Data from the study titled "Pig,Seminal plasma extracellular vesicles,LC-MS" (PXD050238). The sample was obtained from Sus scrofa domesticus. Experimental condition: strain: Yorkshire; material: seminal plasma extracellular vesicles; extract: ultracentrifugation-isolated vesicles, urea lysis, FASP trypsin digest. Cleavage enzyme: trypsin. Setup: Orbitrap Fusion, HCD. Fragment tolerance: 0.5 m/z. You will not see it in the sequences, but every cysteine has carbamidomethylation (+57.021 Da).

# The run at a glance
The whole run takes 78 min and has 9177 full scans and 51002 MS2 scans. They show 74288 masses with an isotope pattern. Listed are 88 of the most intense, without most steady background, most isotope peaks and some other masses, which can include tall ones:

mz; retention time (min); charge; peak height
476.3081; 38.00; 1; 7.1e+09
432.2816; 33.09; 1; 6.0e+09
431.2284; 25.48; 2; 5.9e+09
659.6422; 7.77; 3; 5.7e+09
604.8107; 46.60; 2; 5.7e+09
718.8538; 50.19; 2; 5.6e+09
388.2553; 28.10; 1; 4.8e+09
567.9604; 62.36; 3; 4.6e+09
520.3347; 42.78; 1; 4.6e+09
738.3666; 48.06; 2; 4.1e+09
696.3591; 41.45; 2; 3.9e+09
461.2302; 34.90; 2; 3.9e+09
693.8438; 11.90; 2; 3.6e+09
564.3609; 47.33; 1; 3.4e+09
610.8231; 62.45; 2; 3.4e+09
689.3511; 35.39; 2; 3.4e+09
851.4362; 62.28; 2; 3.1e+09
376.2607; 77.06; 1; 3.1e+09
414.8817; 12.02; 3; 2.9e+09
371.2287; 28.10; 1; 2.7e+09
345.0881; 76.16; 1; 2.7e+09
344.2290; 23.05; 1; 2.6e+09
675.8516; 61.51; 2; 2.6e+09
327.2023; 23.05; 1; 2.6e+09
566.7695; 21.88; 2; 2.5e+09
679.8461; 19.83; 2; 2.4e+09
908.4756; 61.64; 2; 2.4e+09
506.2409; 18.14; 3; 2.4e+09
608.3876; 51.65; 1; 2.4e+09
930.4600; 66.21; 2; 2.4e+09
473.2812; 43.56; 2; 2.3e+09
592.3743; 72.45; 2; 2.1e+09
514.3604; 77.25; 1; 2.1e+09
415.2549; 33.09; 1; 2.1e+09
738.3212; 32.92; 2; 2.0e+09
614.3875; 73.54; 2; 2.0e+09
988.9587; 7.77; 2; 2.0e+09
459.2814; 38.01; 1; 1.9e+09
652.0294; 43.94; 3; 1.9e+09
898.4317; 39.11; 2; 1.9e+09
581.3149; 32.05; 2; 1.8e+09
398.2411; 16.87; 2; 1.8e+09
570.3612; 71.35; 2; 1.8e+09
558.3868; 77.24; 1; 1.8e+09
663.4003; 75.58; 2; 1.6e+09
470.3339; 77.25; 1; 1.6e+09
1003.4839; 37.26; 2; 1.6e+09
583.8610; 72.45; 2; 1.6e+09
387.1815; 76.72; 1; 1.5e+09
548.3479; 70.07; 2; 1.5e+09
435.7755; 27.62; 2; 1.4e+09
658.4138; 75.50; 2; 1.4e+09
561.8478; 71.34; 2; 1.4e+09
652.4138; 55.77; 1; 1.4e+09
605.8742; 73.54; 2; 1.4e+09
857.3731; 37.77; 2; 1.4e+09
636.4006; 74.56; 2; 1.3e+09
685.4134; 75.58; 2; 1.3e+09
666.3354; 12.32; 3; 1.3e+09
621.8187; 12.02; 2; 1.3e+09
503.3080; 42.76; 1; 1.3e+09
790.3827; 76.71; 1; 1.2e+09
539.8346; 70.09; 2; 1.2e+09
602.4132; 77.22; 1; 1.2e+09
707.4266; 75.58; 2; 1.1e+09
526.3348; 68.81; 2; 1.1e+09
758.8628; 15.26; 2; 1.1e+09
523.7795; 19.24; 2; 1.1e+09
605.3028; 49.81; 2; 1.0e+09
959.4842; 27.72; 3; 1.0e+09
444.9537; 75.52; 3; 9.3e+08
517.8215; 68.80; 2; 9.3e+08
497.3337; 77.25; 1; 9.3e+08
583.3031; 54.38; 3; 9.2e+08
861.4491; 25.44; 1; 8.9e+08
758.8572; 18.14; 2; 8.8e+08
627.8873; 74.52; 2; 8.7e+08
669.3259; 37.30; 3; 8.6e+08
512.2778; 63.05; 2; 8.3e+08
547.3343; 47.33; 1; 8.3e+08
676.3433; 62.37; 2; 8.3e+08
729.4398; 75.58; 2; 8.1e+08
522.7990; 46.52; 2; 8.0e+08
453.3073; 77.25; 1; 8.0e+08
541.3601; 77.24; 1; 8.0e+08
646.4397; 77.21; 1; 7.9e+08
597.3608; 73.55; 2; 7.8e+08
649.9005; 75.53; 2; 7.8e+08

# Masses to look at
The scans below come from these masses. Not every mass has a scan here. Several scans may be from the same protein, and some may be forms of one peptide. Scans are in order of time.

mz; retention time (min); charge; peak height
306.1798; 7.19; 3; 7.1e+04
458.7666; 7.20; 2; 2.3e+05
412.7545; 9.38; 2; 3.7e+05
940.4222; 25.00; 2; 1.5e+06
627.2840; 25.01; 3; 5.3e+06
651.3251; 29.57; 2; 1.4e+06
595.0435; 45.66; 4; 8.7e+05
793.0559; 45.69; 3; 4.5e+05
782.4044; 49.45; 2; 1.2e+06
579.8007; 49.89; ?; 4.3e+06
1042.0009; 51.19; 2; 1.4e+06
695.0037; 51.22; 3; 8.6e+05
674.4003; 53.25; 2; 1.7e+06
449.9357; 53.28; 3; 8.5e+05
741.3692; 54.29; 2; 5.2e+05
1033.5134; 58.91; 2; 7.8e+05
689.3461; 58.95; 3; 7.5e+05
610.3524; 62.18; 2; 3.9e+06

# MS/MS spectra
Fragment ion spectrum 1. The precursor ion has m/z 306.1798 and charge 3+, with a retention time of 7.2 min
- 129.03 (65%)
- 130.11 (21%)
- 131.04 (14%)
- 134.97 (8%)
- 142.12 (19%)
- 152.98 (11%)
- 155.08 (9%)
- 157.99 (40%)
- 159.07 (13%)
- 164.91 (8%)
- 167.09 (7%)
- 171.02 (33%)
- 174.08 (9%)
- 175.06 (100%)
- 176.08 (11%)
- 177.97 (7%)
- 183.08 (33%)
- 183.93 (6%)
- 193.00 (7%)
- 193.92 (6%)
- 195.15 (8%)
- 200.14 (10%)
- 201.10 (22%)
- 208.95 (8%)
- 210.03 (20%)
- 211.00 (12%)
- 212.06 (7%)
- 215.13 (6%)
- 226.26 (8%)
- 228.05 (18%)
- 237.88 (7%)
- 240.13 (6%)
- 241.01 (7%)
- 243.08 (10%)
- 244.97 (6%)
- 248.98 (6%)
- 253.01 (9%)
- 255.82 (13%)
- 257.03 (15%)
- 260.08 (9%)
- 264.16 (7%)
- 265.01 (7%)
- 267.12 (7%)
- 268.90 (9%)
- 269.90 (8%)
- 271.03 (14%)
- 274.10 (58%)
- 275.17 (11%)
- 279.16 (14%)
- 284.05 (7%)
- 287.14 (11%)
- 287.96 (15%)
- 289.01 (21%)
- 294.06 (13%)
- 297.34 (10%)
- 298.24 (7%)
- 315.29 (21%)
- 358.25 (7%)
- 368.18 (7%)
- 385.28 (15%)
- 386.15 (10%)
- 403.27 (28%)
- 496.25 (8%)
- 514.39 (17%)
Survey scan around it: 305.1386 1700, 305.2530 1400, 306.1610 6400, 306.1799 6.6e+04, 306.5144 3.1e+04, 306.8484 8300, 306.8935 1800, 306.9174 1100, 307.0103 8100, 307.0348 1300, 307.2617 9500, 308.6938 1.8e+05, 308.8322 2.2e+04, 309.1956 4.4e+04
Possible identities:
  KVSAQEVR [0.99]
Source protein: Ezrin (EZR, A0A4X1VVJ4)
Peak labels:
  175.06 y1
  274.10 y2
  403.27 y3
  228.05 b2
  315.29 b3
  514.39 b5
  200.14 a2
  287.14 a3
  157.99 b3++ or y1-NH3

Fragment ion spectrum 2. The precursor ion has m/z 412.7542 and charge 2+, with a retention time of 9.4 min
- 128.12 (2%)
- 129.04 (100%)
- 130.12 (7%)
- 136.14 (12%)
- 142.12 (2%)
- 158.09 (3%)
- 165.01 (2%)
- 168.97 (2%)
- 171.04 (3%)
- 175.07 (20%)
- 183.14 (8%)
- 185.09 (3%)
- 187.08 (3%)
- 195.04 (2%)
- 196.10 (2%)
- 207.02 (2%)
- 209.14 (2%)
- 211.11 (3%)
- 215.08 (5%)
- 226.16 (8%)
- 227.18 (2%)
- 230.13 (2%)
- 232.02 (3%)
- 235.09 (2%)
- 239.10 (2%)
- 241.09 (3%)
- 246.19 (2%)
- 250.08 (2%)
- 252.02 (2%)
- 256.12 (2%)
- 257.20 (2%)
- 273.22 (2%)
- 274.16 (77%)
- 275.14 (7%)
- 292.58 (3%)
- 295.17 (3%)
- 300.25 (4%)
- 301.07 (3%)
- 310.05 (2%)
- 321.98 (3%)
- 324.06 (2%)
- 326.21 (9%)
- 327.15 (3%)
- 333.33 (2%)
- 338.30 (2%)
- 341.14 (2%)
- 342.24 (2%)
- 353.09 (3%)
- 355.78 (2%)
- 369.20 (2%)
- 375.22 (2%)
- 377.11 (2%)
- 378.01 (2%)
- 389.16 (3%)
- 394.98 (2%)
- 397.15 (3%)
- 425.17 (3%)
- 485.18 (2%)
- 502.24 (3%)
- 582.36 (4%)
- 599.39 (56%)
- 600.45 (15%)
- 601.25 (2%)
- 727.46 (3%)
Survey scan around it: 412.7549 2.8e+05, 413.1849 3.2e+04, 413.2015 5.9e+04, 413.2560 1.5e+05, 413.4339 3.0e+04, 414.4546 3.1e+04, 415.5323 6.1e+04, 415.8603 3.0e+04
Possible identities:
  PKPIN[+0.9840]VR [0.99]
Source protein: a variant or close relative of Ezrin (EZR, A0A4X1VVJ4)
Peak labels:
  175.07 y1
  274.16 y2
  389.16 y3
  502.24 y4
  599.39 y5
  727.46 y6
  226.16 b2
  158.09 y1-NH3
  257.20 y2-NH3
  582.36 y5-NH3
  295.17 a3
  600.45 y5 isotope

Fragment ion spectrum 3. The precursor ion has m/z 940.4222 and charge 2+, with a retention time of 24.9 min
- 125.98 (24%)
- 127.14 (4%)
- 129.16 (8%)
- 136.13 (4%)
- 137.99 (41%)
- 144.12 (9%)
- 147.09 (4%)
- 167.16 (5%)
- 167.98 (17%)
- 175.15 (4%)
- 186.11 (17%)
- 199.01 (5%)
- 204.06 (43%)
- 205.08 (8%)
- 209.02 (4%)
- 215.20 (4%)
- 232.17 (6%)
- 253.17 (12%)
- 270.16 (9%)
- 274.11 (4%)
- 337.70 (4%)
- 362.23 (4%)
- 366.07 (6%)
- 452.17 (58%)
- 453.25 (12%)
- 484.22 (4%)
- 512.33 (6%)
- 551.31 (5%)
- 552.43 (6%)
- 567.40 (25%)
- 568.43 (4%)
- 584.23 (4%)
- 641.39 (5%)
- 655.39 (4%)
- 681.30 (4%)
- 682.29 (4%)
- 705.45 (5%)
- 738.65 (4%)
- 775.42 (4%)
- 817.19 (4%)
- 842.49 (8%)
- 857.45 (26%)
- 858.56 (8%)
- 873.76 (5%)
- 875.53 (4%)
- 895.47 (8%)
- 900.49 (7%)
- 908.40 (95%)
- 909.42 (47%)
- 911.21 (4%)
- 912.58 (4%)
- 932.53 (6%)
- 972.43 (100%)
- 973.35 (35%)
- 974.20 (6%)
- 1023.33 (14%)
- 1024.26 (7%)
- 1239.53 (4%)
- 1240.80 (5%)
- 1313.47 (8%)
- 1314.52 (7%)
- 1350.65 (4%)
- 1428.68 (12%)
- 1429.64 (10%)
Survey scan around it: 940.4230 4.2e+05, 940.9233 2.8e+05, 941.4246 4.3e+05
Possible identities:
  IRLEETDDPEDDYGGR [0.99]
Source protein: Calpain-1 catalytic subunit (CAPN1, P35750)
Peak labels:
  175.15 y1
  232.17 y2
  452.17 y4
  567.40 y5
  682.29 y6
  908.40 y8
  1023.33 y9
  1239.53 y11
  270.16 b2
  512.33 b4
  641.39 b5
  857.45 b7
  972.43 b8
  1313.47 b11
  1428.68 b12
  253.17 b2-NH3
  484.22 a4
  136.13 immonium Y
  453.25 y4 isotope
  568.43 y5 isotope
  858.56 b7 isotope
  909.42 y8 isotope
  973.35 b8 isotope
  1024.26 y9 isotope
  1314.52 b11 isotope
  1429.64 b12 isotope

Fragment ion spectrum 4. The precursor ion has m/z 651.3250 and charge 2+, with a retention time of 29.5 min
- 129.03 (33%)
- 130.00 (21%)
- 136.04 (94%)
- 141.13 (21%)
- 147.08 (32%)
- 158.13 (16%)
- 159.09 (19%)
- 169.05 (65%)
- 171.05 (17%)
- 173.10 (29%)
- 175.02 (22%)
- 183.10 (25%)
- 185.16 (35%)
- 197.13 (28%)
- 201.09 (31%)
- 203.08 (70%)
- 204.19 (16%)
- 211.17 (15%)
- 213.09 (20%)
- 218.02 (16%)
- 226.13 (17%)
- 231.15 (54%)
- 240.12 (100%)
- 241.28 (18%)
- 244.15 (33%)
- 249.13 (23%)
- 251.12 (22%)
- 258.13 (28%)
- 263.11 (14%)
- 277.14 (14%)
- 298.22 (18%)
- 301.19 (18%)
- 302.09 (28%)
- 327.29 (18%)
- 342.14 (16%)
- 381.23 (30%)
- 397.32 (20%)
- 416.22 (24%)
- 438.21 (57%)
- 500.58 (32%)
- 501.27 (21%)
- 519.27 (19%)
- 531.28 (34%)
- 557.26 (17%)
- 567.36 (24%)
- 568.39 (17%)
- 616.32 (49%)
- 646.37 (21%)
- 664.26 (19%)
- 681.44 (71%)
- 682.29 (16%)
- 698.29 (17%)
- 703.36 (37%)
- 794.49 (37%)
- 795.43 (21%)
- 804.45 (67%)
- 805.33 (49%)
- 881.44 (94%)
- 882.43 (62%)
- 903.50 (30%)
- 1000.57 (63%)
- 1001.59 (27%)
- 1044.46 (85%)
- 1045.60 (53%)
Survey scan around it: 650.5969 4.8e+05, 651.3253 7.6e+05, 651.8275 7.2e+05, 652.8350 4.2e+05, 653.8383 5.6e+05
Possible identities:
  GSIYSINEGYAK [0.99]
Source protein: Fructose-1,6-bisphosphatase 1 (FBP1, P00636)
Peak labels:
  147.08 y1
  218.02 y2
  381.23 y3
  438.21 y4
  567.36 y5
  681.44 y6
  794.49 y7
  881.44 y8
  1044.46 y9
  258.13 b3
  129.03 y1-H2O
  664.26 y6-NH3
  240.12 b3-H2O
  136.04 immonium Y
  682.29 y6 isotope
  795.43 y7 isotope
  882.43 y8 isotope
  1045.60 y9 isotope

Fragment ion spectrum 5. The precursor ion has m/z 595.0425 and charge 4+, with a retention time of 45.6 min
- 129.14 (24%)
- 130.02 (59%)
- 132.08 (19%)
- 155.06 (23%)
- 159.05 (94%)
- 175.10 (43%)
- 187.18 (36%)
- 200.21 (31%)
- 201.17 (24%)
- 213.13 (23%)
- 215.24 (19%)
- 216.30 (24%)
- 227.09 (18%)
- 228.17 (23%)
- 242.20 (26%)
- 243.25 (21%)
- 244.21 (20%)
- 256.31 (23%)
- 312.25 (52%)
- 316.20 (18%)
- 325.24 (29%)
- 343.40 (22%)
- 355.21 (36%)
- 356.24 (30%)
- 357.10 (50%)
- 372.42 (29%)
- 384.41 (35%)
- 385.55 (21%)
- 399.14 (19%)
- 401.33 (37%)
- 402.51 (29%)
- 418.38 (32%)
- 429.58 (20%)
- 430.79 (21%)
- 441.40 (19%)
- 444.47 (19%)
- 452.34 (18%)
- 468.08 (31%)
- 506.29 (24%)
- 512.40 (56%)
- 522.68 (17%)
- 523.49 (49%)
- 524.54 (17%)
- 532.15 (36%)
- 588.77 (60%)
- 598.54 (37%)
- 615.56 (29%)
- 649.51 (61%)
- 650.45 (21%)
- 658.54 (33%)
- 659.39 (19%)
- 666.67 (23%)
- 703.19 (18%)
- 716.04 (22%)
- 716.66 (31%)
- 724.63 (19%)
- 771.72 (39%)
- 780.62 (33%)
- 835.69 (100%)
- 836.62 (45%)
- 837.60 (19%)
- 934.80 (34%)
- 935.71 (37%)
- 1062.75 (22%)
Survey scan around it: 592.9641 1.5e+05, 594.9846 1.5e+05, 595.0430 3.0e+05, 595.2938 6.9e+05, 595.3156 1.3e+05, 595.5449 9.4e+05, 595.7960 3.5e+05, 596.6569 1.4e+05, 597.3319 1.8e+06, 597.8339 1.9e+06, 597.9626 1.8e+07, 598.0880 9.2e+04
Possible identities:
  LTRDQ[+0.9840]WEDRIQ[+0.9840]VWHAEHR [0.85]
  none of these [0.15]
Source protein: Ezrin (EZR, A0A4X1VVJ4)
Peak labels:
  175.10 y1
  312.25 y2
  441.40 y3
  512.40 y4
  649.51 y5
  835.69 y6
  418.38 y6++
  934.80 y7
  468.08 y7++
  724.63 y11++
  215.24 b2
  615.56 b5
  523.49 b8++
  187.18 a2
  343.40 a3
  401.33 b6++ or b9+++
  588.77 y13+++ or y9++
  159.05 immonium W
  650.45 y5 isotope
  836.62 y6 isotope

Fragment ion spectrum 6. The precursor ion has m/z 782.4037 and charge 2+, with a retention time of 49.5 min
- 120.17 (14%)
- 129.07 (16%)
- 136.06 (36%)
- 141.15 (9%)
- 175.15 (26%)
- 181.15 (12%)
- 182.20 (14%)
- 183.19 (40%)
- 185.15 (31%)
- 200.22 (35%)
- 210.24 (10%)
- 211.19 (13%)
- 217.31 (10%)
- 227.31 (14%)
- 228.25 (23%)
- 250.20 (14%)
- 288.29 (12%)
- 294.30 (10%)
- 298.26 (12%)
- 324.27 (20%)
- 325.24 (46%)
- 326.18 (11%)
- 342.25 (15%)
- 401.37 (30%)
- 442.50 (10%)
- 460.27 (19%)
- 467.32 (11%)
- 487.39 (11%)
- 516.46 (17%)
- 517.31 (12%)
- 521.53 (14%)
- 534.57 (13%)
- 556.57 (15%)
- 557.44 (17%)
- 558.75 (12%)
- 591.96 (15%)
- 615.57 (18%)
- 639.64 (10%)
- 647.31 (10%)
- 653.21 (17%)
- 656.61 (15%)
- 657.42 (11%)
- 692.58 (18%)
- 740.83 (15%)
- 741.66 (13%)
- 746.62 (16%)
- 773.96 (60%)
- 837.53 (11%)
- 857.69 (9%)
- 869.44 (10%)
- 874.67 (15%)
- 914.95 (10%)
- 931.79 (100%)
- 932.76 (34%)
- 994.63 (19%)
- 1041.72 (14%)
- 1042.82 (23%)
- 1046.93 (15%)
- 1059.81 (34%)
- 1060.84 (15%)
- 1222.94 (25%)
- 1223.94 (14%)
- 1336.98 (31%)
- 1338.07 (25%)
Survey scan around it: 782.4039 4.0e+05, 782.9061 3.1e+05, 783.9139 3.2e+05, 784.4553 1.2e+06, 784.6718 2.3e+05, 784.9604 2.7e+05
Possible identities:
  QVNYQGQMVN[+0.9840]LIR [0.99]
Source protein: Calpain-1 catalytic subunit (CAPN1, P35750)
Peak labels:
  175.15 y1
  288.29 y2
  401.37 y3
  516.46 y4
  615.57 y5
  746.62 y6
  874.67 y7
  931.79 y8
  1059.81 y9
  1222.94 y10
  1336.98 y11
  228.25 b2
  342.25 b3
  857.69 y7-NH3
  210.24 b2-H2O
  211.19 b2-NH3
  324.27 b3-H2O
  325.24 b3-NH3
  487.39 b4-H2O
  200.22 a2
  136.06 immonium Y
  932.76 y8 isotope
  1060.84 y9 isotope
  1223.94 y10 isotope
  1338.07 y11 isotope

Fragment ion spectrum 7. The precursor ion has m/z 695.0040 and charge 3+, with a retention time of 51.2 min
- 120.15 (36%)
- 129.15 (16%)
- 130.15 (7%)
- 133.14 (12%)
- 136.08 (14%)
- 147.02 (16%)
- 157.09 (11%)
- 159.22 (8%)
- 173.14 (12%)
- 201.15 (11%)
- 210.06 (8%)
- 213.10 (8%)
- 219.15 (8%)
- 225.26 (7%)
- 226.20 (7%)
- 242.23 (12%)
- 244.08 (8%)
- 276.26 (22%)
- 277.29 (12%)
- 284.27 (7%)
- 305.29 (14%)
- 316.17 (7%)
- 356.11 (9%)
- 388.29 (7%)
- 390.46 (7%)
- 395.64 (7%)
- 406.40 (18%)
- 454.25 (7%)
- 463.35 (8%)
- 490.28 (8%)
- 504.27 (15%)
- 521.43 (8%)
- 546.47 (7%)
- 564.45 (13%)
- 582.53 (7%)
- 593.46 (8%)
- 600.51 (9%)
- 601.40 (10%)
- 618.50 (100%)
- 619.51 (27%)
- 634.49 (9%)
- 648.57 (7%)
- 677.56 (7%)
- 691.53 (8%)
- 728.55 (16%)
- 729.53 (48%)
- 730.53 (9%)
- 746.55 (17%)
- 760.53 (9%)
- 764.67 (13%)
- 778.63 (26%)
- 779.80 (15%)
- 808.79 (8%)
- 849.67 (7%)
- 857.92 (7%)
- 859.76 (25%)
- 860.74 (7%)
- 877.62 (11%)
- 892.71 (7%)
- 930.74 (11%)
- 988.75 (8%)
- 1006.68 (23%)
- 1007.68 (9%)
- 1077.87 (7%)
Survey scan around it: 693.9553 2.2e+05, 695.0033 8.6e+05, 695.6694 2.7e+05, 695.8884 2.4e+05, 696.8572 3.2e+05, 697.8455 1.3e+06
Possible identities:
  VTTM[+15.9949]DAELEFAIQPN[+0.9840]TTGK [0.98]
Source protein: Ezrin (EZR, A0A4X1VVJ4) (or a close relative)
Peak labels:
  305.29 y3
  406.40 y4
  521.43 y5
  618.50 y6
  746.55 y7
  859.76 y8
  930.74 y9
  1077.87 y10
  760.53 y14++
  201.15 b2
  564.45 b5
  764.67 b7
  877.62 b8
  1006.68 b9
  600.51 y6-H2O
  601.40 y6-NH3
  728.55 y7-H2O
  729.53 y7-NH3
  284.27 b3-H2O
  546.47 b5-H2O
  849.67 a8
  120.15 immonium F
  619.51 y6 isotope
  730.53 y7-NH3 isotope
  860.74 y8 isotope
  1007.68 b9 isotope

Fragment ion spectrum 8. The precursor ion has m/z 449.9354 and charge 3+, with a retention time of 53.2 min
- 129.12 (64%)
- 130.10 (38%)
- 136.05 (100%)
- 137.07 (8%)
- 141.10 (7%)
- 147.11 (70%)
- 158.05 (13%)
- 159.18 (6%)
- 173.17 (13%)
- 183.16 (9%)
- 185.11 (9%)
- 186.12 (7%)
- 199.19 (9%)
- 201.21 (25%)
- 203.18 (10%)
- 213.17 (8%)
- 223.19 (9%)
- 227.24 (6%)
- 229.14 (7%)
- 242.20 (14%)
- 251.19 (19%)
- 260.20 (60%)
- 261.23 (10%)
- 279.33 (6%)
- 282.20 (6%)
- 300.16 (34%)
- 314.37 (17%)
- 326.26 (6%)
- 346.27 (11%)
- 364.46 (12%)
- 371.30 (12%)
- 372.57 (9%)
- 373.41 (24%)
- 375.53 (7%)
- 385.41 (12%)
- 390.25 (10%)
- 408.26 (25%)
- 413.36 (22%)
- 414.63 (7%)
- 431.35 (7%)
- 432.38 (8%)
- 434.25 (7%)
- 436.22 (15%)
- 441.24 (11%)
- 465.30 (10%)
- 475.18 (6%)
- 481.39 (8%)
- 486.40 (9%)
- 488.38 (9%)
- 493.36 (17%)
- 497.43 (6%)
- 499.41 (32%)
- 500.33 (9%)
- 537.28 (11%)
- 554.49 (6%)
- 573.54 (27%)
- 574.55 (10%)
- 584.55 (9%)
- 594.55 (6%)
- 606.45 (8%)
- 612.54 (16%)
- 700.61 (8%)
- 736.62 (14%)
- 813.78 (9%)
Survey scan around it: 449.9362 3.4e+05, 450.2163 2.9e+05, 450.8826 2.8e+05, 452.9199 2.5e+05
Possible identities:
  KAPSDLYSIILK [0.99]
Source protein: Calpain-1 catalytic subunit (CAPN1, P35750)
Peak labels:
  147.11 y1
  260.20 y2
  373.41 y3
  486.40 y4
  573.54 y5
  736.62 y6
  499.41 b5
  612.54 b6
  488.38 b9++
  279.33 b3-H2O
  481.39 b5-H2O
  136.05 immonium Y
  500.33 b5 isotope
  574.55 y5 isotope

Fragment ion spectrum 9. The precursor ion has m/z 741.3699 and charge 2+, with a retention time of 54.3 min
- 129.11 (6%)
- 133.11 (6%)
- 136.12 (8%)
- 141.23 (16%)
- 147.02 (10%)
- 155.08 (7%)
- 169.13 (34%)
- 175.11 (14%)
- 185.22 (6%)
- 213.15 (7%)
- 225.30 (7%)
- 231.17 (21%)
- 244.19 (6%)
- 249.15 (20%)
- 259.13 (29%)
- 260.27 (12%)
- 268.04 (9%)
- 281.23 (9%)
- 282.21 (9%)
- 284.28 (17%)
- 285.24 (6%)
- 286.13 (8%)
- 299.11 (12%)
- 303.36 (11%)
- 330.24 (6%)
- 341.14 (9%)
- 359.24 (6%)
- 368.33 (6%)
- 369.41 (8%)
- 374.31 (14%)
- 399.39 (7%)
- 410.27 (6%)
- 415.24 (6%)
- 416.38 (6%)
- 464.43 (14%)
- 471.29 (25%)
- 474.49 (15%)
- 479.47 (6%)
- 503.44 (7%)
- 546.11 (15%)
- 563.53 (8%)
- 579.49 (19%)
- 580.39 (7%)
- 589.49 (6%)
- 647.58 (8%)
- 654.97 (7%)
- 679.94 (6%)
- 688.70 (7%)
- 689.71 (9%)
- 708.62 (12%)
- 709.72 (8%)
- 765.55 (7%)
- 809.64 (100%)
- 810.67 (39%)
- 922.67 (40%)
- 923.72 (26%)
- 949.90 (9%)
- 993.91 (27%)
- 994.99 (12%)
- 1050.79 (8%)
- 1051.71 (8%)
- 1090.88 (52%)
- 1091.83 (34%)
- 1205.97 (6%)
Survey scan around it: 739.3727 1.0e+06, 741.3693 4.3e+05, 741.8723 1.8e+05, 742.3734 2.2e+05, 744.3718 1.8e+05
Possible identities:
  EFDPAITEYIQR [0.99]
Source protein: Fructose-1,6-bisphosphatase 1 (FBP1, P00636)
Peak labels:
  175.11 y1
  303.36 y2
  579.49 y4
  708.62 y5
  809.64 y6
  922.67 y7
  993.91 y8
  1090.88 y9
  546.11 y9++
  1205.97 y10
  399.39 y3-NH3
  259.13 b2-H2O
  374.31 b3-H2O
  471.29 b4-H2O
  249.15 a2
  136.12 immonium Y
  580.39 y4 isotope
  810.67 y6 isotope
  923.72 y7 isotope
  994.99 y8 isotope
  1091.83 y9 isotope

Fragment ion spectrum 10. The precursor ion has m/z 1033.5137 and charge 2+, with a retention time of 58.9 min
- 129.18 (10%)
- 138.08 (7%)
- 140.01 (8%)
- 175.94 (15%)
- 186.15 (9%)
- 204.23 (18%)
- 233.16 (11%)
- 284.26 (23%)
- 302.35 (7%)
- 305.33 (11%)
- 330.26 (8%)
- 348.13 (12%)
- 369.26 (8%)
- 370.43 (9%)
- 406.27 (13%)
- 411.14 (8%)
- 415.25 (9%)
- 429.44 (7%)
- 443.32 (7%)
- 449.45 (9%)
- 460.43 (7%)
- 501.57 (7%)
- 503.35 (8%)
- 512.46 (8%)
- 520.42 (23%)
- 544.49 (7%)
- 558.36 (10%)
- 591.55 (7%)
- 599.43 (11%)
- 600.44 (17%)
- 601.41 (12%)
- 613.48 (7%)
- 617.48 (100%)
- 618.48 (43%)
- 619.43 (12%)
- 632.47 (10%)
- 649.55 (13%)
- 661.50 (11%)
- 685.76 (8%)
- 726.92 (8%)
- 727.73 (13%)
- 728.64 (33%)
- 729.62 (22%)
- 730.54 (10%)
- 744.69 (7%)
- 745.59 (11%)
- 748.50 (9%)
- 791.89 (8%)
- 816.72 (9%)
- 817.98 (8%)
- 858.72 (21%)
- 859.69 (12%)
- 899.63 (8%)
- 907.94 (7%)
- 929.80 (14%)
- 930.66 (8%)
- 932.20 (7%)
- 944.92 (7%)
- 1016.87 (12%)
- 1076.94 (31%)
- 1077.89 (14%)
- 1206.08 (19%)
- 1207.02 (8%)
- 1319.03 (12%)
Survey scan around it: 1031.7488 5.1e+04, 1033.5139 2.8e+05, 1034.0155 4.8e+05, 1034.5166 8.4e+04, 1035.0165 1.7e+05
Possible identities:
  VTTMDAELEFAIQPNTTGK [0.99]
Source protein: Ezrin (EZR, A0A4X1VVJ4) (or a close relative)
Peak labels:
  204.23 y2
  305.33 y3
  406.27 y4
  520.42 y5
  617.48 y6
  745.59 y7
  858.72 y8
  929.80 y9
  1076.94 y10
  1319.03 y12
  302.35 b3
  748.50 b7
  129.18 y1-H2O
  503.35 y5-NH3
  599.43 y6-H2O
  600.44 y6-NH3
  728.64 y7-NH3
  284.26 b3-H2O
  415.25 b4-H2O
  591.55 a6
  618.48 y6 isotope
  859.69 y8 isotope
  930.66 y9 isotope
  1077.89 y10 isotope

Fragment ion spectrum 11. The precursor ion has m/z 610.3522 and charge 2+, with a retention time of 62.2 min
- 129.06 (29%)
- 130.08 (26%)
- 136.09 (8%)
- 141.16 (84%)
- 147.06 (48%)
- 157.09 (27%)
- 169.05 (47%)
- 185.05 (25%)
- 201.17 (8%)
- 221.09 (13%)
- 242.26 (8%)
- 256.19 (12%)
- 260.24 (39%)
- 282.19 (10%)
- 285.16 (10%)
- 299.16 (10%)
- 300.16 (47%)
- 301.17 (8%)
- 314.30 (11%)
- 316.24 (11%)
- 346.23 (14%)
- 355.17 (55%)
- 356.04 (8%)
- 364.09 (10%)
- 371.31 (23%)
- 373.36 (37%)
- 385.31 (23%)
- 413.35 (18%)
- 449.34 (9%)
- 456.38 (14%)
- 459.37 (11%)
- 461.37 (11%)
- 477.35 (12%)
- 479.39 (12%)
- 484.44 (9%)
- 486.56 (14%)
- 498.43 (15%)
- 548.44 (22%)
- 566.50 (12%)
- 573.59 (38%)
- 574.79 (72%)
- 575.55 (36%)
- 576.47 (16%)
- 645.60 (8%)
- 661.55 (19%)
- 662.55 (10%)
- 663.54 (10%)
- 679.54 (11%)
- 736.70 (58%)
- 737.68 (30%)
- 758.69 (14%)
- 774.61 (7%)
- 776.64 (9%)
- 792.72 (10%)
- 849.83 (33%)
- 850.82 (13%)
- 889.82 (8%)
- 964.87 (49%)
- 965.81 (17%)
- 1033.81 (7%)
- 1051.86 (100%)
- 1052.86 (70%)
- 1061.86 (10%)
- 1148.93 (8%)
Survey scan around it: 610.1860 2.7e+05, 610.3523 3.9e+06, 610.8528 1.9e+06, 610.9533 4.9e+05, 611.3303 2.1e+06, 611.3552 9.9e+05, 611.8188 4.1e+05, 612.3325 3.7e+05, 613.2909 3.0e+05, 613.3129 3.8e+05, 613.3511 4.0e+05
Against scan 8, the neutral mass is about 128.09 Da lighter. Shared peaks include scan 8's y1, y2, y3, y4, y5 and y6. Moved by the same mass: scan 8's b5 to 371.31 (b4 here), b6 to 484.44 (b5 here).
Possible identities:
  APSDLYSIILK [0.99]
Source protein: Calpain-1 catalytic subunit (CAPN1, P35750)
Peak labels:
  147.06 y1
  260.24 y2
  373.36 y3
  486.56 y4
  573.59 y5
  736.70 y6
  849.83 y7
  964.87 y8
  1051.86 y9
  1148.93 y10
  574.79 y10++
  169.05 b2
  256.19 b3
  371.31 b4
  484.44 b5
  242.26 y2-H2O
  1033.81 y9-H2O
  141.16 a2
  136.09 immonium Y
  737.68 y6 isotope
  850.82 y7 isotope
  965.81 y8 isotope
  1052.86 y9 isotope

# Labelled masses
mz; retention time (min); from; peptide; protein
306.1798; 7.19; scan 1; KVSAQEVR; EZR
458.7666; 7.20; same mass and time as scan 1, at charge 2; KVSAQEVR; EZR
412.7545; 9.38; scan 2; PKPIN[+0.9840]VR; a variant or close relative of EZR
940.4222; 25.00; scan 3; IRLEETDDPEDDYGGR; CAPN1
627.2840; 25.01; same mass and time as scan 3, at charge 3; IRLEETDDPEDDYGGR; CAPN1
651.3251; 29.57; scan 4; GSIYSINEGYAK; FBP1
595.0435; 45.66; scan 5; LTRDQ[+0.9840]WEDRIQ[+0.9840]VWHAEHR; EZR
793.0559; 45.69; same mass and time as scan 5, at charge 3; LTRDQ[+0.9840]WEDRIQ[+0.9840]VWHAEHR; EZR
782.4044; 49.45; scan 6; QVNYQGQMVN[+0.9840]LIR; CAPN1
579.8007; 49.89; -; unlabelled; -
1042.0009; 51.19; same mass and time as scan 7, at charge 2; VTTM[+15.9949]DAELEFAIQPN[+0.9840]TTGK; EZR (or a close relative)
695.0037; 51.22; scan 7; VTTM[+15.9949]DAELEFAIQPN[+0.9840]TTGK; EZR (or a close relative)
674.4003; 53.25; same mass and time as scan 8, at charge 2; KAPSDLYSIILK; CAPN1
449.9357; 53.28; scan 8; KAPSDLYSIILK; CAPN1
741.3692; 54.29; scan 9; EFDPAITEYIQR; FBP1
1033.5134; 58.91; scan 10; VTTMDAELEFAIQPNTTGK; EZR (or a close relative)
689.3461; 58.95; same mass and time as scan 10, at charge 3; VTTMDAELEFAIQPNTTGK; EZR (or a close relative)
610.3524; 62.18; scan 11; APSDLYSIILK; CAPN1

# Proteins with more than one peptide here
- Scans 1, 2, 5, 7 and 10: 4 peptides of Ezrin (EZR, A0A4X1VVJ4) or of its close relatives.
- Scans 3, 6, 8 and 11: 4 peptides of Calpain-1 catalytic subunit (CAPN1, P35750). These scans cover residues 229-240, 281-293 and 399-414 of its 714 residues.
- Scans 4 and 9: 2 peptides of Fructose-1,6-bisphosphatase 1 (FBP1, P00636). These scans cover residues 207-230 of its 338 residues.